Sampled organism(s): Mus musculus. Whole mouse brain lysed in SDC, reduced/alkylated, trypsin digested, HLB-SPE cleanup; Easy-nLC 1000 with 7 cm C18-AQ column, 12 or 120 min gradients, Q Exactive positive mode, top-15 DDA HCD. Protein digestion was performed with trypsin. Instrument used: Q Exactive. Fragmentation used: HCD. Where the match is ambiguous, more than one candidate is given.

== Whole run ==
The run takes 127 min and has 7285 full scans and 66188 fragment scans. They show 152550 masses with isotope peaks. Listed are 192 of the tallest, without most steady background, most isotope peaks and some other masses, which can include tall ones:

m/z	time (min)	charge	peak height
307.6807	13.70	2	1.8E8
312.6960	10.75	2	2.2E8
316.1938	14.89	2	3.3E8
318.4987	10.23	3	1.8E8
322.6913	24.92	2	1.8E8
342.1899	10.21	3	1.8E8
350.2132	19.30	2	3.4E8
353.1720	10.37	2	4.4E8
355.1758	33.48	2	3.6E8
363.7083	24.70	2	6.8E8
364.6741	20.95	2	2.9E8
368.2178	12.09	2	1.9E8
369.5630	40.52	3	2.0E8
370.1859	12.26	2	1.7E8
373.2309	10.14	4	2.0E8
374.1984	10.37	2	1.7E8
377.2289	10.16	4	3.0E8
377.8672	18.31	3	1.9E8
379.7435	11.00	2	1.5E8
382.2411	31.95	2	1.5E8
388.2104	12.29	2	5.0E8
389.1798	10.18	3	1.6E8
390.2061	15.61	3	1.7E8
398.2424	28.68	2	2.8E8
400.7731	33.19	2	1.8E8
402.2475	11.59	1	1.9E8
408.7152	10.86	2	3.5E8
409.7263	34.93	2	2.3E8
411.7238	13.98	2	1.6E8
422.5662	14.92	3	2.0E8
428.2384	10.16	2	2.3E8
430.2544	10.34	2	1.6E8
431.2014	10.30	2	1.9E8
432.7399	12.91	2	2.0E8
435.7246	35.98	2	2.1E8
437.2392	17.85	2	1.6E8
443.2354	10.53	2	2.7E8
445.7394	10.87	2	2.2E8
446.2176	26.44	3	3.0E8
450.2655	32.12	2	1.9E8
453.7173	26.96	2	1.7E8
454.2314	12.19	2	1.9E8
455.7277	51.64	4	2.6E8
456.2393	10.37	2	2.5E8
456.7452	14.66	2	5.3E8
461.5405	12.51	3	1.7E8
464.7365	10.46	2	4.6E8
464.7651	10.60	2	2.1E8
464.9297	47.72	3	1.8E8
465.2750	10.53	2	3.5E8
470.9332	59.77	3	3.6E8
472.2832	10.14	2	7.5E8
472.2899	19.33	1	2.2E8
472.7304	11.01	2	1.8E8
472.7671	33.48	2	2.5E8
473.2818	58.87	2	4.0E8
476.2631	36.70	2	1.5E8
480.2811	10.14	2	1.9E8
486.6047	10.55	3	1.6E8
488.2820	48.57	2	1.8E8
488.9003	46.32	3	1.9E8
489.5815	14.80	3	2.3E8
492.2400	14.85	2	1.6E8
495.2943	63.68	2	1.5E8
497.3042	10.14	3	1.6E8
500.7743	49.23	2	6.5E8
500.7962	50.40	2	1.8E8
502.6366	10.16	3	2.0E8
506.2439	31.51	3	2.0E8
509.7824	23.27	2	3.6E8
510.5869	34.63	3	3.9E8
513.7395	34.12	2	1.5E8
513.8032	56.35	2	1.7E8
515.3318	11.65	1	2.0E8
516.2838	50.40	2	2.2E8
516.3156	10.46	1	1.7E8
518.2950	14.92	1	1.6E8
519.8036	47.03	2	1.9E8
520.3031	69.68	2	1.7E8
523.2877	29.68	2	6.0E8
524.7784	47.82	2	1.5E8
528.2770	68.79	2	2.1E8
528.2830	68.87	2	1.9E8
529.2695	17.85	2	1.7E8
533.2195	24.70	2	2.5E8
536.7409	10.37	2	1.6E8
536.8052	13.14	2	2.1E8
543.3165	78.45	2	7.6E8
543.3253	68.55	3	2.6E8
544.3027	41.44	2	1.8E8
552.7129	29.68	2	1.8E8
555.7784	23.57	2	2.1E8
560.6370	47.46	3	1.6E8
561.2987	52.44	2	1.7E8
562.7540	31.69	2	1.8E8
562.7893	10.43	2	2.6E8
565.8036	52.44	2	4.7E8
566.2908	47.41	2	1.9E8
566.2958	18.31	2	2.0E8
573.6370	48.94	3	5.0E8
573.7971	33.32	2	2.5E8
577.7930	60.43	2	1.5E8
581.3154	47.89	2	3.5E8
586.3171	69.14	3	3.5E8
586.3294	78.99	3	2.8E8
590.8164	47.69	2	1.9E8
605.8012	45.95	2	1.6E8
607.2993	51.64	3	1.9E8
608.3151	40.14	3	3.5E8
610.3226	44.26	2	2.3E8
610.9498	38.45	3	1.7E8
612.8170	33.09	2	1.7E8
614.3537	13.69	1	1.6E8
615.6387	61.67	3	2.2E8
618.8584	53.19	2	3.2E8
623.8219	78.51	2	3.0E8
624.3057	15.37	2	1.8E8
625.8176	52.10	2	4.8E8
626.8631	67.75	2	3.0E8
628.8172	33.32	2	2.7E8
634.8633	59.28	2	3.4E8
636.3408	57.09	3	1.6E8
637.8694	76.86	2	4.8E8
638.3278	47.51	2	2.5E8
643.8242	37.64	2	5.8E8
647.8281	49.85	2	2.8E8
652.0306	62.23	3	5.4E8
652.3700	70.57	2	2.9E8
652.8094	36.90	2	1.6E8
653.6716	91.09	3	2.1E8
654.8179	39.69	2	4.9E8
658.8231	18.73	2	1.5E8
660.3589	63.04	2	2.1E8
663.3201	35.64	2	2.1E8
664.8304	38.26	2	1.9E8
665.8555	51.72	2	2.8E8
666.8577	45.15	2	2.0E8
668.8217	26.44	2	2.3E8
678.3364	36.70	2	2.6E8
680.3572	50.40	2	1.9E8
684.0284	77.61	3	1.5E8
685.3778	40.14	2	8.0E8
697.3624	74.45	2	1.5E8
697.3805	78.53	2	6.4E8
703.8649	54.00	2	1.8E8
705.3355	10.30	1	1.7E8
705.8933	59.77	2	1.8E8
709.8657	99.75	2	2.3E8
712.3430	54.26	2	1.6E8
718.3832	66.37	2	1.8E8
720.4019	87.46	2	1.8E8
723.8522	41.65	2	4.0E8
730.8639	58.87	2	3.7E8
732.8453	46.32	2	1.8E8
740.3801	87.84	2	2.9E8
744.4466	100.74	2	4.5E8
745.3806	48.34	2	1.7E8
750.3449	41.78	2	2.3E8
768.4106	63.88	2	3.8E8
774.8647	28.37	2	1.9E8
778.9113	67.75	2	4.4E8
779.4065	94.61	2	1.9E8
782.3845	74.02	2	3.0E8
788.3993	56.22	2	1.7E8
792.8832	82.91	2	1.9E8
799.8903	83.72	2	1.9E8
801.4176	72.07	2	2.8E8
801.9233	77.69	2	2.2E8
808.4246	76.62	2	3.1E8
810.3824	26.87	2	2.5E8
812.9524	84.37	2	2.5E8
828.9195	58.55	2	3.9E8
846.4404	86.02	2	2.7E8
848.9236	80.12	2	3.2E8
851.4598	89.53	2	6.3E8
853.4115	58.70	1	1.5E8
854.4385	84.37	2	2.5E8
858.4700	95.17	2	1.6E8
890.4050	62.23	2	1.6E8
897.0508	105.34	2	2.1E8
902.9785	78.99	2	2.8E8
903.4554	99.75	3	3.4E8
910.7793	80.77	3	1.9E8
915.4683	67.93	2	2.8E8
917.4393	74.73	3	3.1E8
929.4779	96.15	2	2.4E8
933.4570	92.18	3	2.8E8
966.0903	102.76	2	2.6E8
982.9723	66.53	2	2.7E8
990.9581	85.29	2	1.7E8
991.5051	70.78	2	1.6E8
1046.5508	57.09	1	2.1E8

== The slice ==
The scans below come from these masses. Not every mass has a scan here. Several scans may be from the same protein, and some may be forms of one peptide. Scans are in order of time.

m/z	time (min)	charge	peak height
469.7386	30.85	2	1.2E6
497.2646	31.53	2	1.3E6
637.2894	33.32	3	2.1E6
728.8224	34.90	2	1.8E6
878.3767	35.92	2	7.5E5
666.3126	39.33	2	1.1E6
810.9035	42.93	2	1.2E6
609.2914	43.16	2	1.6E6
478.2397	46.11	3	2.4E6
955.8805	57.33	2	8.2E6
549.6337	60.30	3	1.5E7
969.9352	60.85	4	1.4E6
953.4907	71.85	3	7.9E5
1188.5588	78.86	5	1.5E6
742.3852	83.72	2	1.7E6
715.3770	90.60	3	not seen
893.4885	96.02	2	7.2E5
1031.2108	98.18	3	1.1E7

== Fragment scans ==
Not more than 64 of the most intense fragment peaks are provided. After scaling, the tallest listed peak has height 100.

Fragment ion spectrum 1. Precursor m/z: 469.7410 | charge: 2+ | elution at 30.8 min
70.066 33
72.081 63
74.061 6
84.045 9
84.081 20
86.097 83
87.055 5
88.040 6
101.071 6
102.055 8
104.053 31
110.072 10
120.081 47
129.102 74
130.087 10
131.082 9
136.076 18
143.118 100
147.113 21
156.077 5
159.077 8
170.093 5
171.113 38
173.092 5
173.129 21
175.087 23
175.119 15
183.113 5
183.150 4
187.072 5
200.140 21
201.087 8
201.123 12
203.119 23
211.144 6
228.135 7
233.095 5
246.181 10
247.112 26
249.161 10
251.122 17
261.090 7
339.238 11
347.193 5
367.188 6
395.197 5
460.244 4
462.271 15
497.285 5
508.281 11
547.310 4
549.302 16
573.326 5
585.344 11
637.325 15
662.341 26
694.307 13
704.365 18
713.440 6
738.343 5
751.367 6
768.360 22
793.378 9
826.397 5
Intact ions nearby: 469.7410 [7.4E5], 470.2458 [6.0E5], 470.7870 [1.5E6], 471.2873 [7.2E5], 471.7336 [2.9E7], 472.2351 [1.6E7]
Top candidate: AVMEIM(+15.99)TK (99%)
Protein: Endophilin-A1 (Sh3gl2, Q62420)
Peak assignments: y1 = 147.113, y3 = 395.197, y4 = 508.281, y5 = 637.325, y6 = 768.360, b2 = 171.113, y1-18 = 129.102, y1-17 = 130.087, y5-64 = 573.326, y6-64 = 704.365, a2 = 143.118, imm. V = 72.081, imm. T = 74.061, imm. E-18 = 84.045, imm. K-17 = 84.081, imm. L/I = 86.097, imm. E = 102.055, imm. M = 104.053

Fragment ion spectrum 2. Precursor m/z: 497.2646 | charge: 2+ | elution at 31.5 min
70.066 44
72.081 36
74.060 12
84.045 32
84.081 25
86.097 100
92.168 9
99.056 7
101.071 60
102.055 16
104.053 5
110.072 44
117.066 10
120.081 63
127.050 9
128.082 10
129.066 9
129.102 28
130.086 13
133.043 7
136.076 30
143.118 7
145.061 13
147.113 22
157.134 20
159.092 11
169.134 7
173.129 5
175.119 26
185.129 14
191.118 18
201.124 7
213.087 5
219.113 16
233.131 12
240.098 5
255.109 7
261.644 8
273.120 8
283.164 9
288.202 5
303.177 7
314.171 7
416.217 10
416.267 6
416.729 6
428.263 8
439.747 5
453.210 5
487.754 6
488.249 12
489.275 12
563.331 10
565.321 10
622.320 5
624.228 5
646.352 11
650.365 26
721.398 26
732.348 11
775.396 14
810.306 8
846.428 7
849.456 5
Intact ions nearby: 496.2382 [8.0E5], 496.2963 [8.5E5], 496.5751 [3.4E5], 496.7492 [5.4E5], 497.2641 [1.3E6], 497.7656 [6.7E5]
Top candidate: GSQASFLQR (99%)
Protein: Potassium/sodium hyperpolarization-activated cyclic nucleotide-gated channel 2 (Hcn2, O88703)
Peak assignments: y1 = 175.119, y2 = 303.177, y3 = 416.267, y4 = 563.331, y5 = 650.365, y6 = 721.398, y7 = 849.456, b2 = 145.061, b3 = 273.120, b2-18 = 127.050, b3-18 = 255.109, a2 = 117.066, parent-18^2 = 488.249, imm. Q-17 = 84.045, imm. L/I = 86.097, imm. Q = 101.071, imm. F = 120.081

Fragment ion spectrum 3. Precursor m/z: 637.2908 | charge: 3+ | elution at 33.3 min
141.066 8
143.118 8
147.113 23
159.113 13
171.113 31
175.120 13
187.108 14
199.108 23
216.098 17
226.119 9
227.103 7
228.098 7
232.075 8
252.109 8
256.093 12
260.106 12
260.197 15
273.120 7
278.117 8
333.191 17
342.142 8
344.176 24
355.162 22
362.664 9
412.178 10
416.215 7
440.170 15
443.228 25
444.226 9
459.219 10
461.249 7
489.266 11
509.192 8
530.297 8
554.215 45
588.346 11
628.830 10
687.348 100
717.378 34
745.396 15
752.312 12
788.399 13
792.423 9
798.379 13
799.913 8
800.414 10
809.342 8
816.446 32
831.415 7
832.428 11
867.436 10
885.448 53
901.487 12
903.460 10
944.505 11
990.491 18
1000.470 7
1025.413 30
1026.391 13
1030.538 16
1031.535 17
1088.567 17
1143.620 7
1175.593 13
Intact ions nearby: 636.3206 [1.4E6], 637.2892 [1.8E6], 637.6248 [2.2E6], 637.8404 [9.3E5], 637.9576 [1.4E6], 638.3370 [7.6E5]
Top candidate: AC(+57.02)AHNPTGTDPTPEQWK (99%)
Protein: Aspartate aminotransferase, cytoplasmic (Got1, P05201)
Peak assignments: y1 = 147.113, y2 = 333.191, y3 = 461.249, y5 = 687.348, y5^2 = 344.176, y6 = 788.399, y7 = 885.448, y7^2 = 443.228, y8 = 1000.470, b2 = 232.075, b4 = 440.170, b5 = 554.215, b7 = 752.312, b8 = 809.342, b10 = 1025.413, y3-17 = 444.226, y7-18 = 867.436, a4 = 412.178, internal PT-28 = 171.113, internal PT = 199.108, internal PE = 227.103, internal HN = 252.109, internal PEQ = 355.162

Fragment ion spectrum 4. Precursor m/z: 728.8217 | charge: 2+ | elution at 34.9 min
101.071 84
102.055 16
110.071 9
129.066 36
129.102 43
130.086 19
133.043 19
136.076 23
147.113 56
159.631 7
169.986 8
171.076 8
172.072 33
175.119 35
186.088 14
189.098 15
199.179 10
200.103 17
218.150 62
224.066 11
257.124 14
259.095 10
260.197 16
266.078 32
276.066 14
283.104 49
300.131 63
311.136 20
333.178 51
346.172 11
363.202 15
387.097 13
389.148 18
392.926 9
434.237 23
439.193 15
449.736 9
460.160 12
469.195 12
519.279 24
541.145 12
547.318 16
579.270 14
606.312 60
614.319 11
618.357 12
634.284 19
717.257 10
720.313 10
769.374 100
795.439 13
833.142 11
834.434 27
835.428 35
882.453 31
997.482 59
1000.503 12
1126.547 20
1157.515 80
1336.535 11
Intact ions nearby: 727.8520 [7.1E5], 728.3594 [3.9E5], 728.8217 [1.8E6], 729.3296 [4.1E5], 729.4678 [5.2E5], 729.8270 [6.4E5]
Top candidate: NGQC(+57.02)DLYSSVDAK (99%)
Protein: Glutamate receptor ionotropic, delta-2 (Grid2, Q61625)
Peak assignments: y1 = 147.113, y2 = 218.150, y3 = 333.178, y5 = 519.279, y6 = 606.312, y7 = 769.374, y8 = 882.453, y9 = 997.482, y10 = 1157.515, b2 = 172.072, b3 = 300.131, b4 = 460.160, y1-18 = 129.102, y1-17 = 130.086, y11-18^2 = 634.284, b3-17 = 283.104, parent-17^2 = 720.313, internal GQ = 186.088, internal C(+57.02)D = 276.066, internal C(+57.02)DL = 389.148, imm. Q = 101.071, imm. C(cam) = 133.043, imm. Y = 136.076

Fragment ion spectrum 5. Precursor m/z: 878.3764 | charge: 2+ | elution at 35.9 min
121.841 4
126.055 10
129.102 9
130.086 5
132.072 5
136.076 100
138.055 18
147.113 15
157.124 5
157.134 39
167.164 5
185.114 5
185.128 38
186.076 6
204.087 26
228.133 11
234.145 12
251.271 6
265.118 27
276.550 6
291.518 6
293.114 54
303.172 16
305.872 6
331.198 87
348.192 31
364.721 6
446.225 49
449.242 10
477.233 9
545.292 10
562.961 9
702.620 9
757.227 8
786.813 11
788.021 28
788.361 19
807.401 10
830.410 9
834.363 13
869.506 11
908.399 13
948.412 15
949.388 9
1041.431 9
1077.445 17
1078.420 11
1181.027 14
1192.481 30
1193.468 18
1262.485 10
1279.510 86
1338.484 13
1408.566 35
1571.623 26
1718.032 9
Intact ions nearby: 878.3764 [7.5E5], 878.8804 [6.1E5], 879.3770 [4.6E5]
Top candidate: ALYESDENC(+57.02)EVDPSK (99%)
Protein: RAS protein activator like 2 (Rasal2, E9PW37)
Peak assignments: y1 = 147.113, y2 = 234.145, y3 = 331.198, y4 = 446.225, y5 = 545.292, y7 = 834.363, y8 = 948.412, y9 = 1077.445, y10 = 1192.481, y11 = 1279.510, y12 = 1408.566, y13 = 1571.623, b2 = 185.128, b3 = 348.192, b4 = 477.233, y1-18 = 129.102, y1-17 = 130.086, y11-17 = 1262.485, a2 = 157.134, a4 = 449.242, internal YE-28 = 265.118, internal YE = 293.114, imm. Y = 136.076

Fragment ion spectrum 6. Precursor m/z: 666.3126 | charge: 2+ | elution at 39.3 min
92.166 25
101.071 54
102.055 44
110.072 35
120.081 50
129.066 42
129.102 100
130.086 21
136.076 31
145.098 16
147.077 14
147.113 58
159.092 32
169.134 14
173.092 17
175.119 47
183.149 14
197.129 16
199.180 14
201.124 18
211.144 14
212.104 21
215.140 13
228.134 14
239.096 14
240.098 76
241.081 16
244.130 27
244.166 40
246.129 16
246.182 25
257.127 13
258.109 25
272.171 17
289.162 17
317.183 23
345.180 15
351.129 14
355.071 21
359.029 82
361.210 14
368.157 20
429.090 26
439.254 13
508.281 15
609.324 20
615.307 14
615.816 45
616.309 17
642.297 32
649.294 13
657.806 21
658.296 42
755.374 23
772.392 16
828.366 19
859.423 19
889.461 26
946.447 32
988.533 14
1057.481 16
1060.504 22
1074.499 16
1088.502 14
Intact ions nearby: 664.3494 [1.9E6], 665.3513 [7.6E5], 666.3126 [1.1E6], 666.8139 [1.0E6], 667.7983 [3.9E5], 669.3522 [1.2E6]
Top candidate: EQQSSYTFDVK (99%)
Protein: Protocadherin 9 (Pcdh9, F8VPK8)
Peak assignments: y1 = 147.113, y2 = 246.182, y3 = 361.210, y4 = 508.281, y5 = 609.324, y6 = 772.392, y7 = 859.423, y8 = 946.447, y9 = 1074.499, b2 = 258.109, y1-18 = 129.102, y1-17 = 130.086, y6-17 = 755.374, y9-17 = 1057.481, b2-18 = 240.098, b2-17 = 241.081, b3-18 = 368.157, a1 = 102.055, parent-17^2 = 657.806, imm. Q = 101.071, imm. F = 120.081, imm. Y = 136.076

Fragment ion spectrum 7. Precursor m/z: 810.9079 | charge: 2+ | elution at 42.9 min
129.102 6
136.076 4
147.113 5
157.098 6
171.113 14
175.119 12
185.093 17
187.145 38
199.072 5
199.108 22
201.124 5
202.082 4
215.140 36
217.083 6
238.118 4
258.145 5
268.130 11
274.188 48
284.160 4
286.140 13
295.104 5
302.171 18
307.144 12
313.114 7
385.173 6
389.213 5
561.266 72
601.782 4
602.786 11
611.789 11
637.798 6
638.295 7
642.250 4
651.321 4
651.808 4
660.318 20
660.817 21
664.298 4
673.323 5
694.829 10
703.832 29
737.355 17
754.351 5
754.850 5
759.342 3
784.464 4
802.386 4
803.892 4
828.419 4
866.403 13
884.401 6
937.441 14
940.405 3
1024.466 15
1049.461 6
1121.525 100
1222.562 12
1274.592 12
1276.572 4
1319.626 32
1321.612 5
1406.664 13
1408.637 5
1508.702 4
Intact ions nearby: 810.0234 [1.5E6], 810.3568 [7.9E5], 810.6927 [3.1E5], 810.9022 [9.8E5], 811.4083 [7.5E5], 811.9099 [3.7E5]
Top candidate: TLSPTPSAEGYQDVR (99%)
Protein: Actin-binding LIM protein 1 (Ablim1, Q8K4G5)
Peak assignments: y1 = 175.119, y2 = 274.188, y3 = 389.213, y6 = 737.355, y7 = 866.403, y8 = 937.441, y9 = 1024.466, y10 = 1121.525, y10^2 = 561.266, y11 = 1222.562, y11^2 = 611.789, y12 = 1319.626, y12^2 = 660.318, y13 = 1406.664, y13^2 = 703.832, b2 = 215.140, b3 = 302.171, y11-18^2 = 602.786, y12-17^2 = 651.808, y13-18^2 = 694.829, b3-18 = 284.160, a2 = 187.145, parent-17^2 = 802.386, internal SP-28 = 157.098, internal PT-28 = 171.113, internal SP = 185.093, internal PT = 199.108, internal LS = 201.124, internal SPT-18 = 268.130, internal SPT = 286.140, internal PSAE = 385.173, imm. Y = 136.076, y12^2+i = 660.817

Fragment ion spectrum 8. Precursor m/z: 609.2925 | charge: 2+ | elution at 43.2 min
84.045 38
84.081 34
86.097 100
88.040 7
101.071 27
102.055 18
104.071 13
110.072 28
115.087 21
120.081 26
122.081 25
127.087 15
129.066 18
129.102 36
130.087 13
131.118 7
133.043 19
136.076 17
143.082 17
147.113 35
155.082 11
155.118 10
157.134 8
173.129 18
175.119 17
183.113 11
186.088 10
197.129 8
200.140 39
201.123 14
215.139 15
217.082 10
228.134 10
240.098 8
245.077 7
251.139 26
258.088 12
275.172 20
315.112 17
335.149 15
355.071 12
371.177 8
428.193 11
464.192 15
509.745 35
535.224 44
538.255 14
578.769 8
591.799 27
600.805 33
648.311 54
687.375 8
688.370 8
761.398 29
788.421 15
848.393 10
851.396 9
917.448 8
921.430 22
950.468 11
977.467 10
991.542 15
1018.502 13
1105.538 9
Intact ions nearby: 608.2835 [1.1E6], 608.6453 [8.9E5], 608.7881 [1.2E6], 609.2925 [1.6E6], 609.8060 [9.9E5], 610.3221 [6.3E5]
Top candidate: AAGPC(+57.02)LLAEC(+57.02)R (99%)
Protein: ADP-ribose glycohydrolase MACROD2 (Macrod2, Q3UYG8)
Peak assignments: y1 = 175.119, y2 = 335.149, y3 = 464.192, y4 = 535.224, y5 = 648.311, y6 = 761.398, y7 = 921.430, y8^2 = 509.745, y9^2 = 538.255, b2 = 143.082, a2 = 115.087, internal GPC(+57.02) = 315.112, internal PC(+57.02)L = 371.177, internal GPC(+57.02)L = 428.193, imm. E-18 = 84.045, imm. L/I = 86.097, imm. E = 102.055, imm. C(cam) = 133.043

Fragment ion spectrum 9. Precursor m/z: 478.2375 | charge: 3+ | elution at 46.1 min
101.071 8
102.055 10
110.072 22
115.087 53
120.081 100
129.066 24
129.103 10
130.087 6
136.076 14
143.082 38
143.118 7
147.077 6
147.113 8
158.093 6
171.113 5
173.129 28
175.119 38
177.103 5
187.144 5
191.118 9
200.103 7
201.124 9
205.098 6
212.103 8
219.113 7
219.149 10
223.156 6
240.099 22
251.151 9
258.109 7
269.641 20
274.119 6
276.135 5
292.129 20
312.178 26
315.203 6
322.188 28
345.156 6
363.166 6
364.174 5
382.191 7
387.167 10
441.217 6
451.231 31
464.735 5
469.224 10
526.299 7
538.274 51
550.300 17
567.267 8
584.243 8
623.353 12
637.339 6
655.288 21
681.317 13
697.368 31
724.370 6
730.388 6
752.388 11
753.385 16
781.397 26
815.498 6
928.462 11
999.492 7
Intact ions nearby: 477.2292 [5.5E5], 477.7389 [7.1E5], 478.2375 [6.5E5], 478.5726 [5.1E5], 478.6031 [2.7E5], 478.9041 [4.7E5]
Top candidate: AASGFAFGSVPEHR (99%)
Protein: Glutamate receptor ionotropic, delta-2 (Grid2, Q61625)
Peak assignments: y1 = 175.119, y2 = 312.178, y3 = 441.217, y4 = 538.274, y4^2 = 269.641, y5 = 637.339, y6 = 724.370, y7 = 781.397, y8 = 928.462, y8^2 = 464.735, y9 = 999.492, b2 = 143.082, y1-17 = 158.093, y7-18^2 = 382.191, b3-18 = 212.103, a2 = 115.087, internal GF-28 = 177.103, internal FA-28 = 191.118, internal GF = 205.098, internal FA = 219.113, internal SGF-18 = 274.119, internal GFA = 276.135, internal SGF = 292.129, internal ASGF = 363.166, imm. E = 102.055, imm. H = 110.072, imm. F = 120.081
Likely interfering peptide: HIMGQNVADYMR/3 at m/z 478.89, with b2 = 251.151, y3 = 469.224, b5 = 567.267, y5 = 655.288, b6 = 681.317

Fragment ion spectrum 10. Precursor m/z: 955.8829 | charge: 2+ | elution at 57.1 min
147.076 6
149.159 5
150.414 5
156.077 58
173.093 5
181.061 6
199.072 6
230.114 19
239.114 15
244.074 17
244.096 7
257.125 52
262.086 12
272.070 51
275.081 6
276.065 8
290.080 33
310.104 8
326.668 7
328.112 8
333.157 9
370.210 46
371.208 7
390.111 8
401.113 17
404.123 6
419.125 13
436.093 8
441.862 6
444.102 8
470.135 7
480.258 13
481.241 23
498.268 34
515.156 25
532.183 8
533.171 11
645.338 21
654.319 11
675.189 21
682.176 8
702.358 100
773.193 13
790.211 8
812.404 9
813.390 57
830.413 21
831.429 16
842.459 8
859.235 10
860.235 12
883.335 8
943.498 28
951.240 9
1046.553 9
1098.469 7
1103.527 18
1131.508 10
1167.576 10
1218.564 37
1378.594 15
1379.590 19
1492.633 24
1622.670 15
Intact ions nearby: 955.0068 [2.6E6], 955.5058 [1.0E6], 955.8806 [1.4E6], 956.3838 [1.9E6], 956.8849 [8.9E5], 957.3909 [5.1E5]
Top candidate: C(+57.02)EEEEEKEQEEEGEK (60%)
Protein: Protein Shroom4 (Shroom4, Q1W617), if the peptide is right
Peak assignments: y12 = 1492.633, b2 = 290.080, b3 = 419.125, b2-18 = 272.070, b3-18 = 401.113, a2 = 262.086

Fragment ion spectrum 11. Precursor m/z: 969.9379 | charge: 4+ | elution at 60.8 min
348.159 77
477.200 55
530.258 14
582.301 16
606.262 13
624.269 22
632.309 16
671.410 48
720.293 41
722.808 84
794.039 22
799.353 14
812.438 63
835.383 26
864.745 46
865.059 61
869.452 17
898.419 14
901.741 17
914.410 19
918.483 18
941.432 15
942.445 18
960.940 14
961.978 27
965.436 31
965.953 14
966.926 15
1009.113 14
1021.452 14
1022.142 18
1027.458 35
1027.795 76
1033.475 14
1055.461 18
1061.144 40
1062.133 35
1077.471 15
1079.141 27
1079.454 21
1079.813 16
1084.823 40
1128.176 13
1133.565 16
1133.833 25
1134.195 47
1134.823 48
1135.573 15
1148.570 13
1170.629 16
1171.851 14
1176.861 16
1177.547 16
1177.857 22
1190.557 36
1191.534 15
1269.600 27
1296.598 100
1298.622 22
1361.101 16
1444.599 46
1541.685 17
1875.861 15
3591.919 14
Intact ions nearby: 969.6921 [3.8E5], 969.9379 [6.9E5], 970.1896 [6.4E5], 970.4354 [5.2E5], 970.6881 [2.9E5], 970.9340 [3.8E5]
Top candidate: M(+15.99)SLEFATGDSTQPN(+0.98)GGLSHTGTPKPPGVQMDQPC(+57.02)C(+57.02)R at M+1 (90%)
Protein: Endophilin-A1 (Sh3gl2, Q62420)
Peak assignments: y5 = 720.293, y12 = 1444.599, y12^2 = 722.808, y14^2 = 835.383, y16^2 = 914.410, y18^2 = 1033.475, y22^2 = 1190.557, y22^3 = 794.039, y24^2 = 1296.598, y24^3 = 864.745, y29^3 = 1027.458, y30^3 = 1061.144, y31^3 = 1084.823, y32^3 = 1133.833, y33^3 = 1176.861, b3 = 348.159, b4 = 477.200, b5 = 624.269, b5-18 = 606.262, parent-17^4 = 965.436, y29^3+i = 1027.795

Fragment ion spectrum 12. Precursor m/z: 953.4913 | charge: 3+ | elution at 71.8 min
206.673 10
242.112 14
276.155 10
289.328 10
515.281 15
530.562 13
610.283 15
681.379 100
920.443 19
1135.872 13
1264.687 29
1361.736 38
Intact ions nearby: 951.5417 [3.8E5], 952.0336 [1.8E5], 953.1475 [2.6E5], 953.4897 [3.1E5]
Top candidate: GPSAQPEPDTGVTASTPPDSPQEPLLLR at M+1 (60%)
Protein: Transmembrane and ubiquitin-like domain-containing protein 1 (Tmub1, Q9JMG3), if the peptide is right
Peak assignments: y11 = 1264.687, y12 = 1361.736, y12^2 = 681.379, b3 = 242.112, internal PSAQPE = 610.283

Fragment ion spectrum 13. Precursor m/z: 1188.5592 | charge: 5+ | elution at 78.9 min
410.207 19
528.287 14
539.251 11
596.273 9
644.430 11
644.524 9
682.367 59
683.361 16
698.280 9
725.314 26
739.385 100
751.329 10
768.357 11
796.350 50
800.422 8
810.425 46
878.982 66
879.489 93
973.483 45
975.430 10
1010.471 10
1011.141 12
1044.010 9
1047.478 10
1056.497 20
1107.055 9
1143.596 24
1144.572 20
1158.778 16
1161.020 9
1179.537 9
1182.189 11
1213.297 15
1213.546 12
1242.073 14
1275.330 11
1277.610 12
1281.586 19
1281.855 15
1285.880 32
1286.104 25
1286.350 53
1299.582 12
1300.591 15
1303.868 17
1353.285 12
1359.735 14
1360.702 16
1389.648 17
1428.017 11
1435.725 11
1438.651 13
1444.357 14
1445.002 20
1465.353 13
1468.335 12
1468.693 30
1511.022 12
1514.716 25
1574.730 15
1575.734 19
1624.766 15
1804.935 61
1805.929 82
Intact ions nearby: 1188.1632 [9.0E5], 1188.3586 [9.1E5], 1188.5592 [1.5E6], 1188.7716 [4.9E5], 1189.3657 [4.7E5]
Top candidate: unassigned

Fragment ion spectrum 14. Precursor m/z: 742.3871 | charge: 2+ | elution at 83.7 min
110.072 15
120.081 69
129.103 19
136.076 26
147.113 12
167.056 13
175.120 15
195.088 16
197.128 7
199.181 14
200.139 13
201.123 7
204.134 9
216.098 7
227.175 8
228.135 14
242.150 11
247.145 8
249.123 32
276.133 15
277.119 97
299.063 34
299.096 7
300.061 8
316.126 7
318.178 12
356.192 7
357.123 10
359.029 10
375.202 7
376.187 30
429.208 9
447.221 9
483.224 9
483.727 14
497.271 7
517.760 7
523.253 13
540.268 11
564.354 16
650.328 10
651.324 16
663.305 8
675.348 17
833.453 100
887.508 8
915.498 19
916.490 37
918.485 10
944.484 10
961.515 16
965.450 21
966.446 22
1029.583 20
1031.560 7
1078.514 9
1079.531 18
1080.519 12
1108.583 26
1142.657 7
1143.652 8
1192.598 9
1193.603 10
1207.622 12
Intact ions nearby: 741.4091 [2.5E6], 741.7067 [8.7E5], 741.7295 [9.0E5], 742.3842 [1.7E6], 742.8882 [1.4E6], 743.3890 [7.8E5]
Top candidate: FEVFQPGDYIIR (99%)
Protein: Potassium/sodium hyperpolarization-activated cyclic nucleotide-gated channel 2 (Hcn2, O88703) (or a close relative)
Peak assignments: y1 = 175.120, y4 = 564.354, y7 = 833.453, y8 = 961.515, y9 = 1108.583, b2 = 277.119, b3 = 376.187, b4 = 523.253, b5 = 651.324, y8-17 = 944.484, a2 = 249.123, internal II-28 = 199.181, internal II = 227.175, internal VF = 247.145, internal FQ = 276.133, internal VFQ = 375.202, imm. F = 120.081, imm. Y = 136.076

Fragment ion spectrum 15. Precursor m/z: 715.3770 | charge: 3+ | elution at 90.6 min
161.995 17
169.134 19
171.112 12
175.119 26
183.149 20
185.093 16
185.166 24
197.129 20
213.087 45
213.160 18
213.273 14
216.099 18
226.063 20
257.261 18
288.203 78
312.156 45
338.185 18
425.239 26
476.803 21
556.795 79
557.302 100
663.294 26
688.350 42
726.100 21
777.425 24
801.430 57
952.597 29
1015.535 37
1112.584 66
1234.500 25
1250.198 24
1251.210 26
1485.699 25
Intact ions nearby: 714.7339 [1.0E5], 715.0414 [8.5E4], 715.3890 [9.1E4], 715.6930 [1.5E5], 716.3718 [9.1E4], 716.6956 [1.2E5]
Top candidate: LPPSQRRNYSHALDGLYR at M+1 (20%) or LRERMDAQEETAAEILLR (15%)
Protein: Mitochondrial dicarboxylate carrier (Slc25a10, Q9QZD8), if the peptide is right
Peak assignments (top candidate): y1 = 175.119, y2 = 338.185, y5^2 = 312.156, y17^2 = 1015.535, b9 = 1112.584, b9^2 = 556.795, a2 = 183.149, b9^2+i = 557.302

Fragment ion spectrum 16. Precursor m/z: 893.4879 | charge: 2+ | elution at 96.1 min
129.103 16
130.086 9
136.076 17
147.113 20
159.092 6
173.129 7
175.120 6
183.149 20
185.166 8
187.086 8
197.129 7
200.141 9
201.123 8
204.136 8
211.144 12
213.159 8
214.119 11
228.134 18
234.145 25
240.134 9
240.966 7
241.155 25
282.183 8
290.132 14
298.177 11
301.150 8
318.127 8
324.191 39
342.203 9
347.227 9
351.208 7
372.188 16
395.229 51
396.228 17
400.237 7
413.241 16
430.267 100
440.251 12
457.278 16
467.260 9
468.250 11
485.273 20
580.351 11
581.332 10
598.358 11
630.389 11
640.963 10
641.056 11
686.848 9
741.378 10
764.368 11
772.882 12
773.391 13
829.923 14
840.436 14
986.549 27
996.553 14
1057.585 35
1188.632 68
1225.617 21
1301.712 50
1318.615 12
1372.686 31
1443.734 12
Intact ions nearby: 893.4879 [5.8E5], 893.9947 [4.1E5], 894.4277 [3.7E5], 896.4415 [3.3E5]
Top candidate: ASVNLLMANLESLPVSK (90%)
Protein: Calcium-dependent secretion activator 2 (Cadps2, Q8BYR5)
Peak assignments: y1 = 147.113, y2 = 234.145, y4 = 430.267, y6 = 630.389, y9 = 986.549, y10 = 1057.585, y11 = 1188.632, y12 = 1301.712, b4 = 372.188, b5 = 485.273, b6 = 598.358, y1-18 = 129.103, y1-17 = 130.086, y4-17 = 413.241, b3-18 = 240.134, b5-18 = 467.260, b5-17 = 468.250, b6-18 = 580.351, b6-17 = 581.332, b12-18 = 1225.617, a5 = 457.278, internal SL-28 = 173.129, internal LP-28 = 183.149, internal PV = 197.129, internal NL-28 = 200.141, internal SL = 201.123, internal LP = 211.144, internal VN = 214.119, internal NL = 228.134, internal SLP = 298.177, internal SVN = 301.150

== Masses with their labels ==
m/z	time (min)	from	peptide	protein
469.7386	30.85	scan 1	AVMEIM(+15.99)TK	Sh3gl2
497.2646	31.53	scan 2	GSQASFLQR	Hcn2
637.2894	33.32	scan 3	AC(+57.02)AHNPTGTDPTPEQWK	Got1
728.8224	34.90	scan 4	NGQC(+57.02)DLYSSVDAK	Grid2
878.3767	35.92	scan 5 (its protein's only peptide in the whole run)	ALYESDENC(+57.02)EVDPSK	Rasal2 (rests on one peptide)
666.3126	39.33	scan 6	EQQSSYTFDVK	Pcdh9
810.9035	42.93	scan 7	TLSPTPSAEGYQDVR	Ablim1
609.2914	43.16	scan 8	AAGPC(+57.02)LLAEC(+57.02)R	Macrod2
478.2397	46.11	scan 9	AASGFAFGSVPEHR	Grid2
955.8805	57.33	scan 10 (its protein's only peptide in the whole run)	C(+57.02)EEEEEKEQEEEGEK (uncertain)	Shroom4, if the peptide is right (rests on one peptide)
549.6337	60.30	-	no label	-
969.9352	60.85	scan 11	M(+15.99)SLEFATGDSTQPN(+0.98)GGLSHTGTPKPPGVQMDQPC(+57.02)C(+57.02)R at M+1	Sh3gl2
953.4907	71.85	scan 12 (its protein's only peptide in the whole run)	GPSAQPEPDTGVTASTPPDSPQEPLLLR at M+1 (uncertain)	Tmub1, if the peptide is right (rests on one peptide)
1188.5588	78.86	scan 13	no label	-
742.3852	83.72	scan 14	FEVFQPGDYIIR	Hcn2 (or a close relative)
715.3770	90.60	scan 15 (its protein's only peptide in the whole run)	LPPSQRRNYSHALDGLYR at M+1 (only a guess)	Slc25a10, if the peptide is right (rests on one peptide)
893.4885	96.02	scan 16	ASVNLLMANLESLPVSK	Cadps2
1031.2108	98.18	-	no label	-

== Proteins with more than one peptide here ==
- Scans 1 and 11: 2 peptides of Endophilin-A1 (Sh3gl2, Q62420). These scans cover residues 46-53 and 261-296 of its 352 residues.
- Scans 2 and 14: 2 peptides of Potassium/sodium hyperpolarization-activated cyclic nucleotide-gated channel 2 (Hcn2, O88703). These scans cover residues 130-138 and 535-546 of its 863 residues. 1 of the peptides could also come from a close relative.
- Scans 4 and 9: 2 peptides of Glutamate receptor ionotropic, delta-2 (Grid2, Q61625). These scans cover residues 808-820 and 948-961 of its 1007 residues.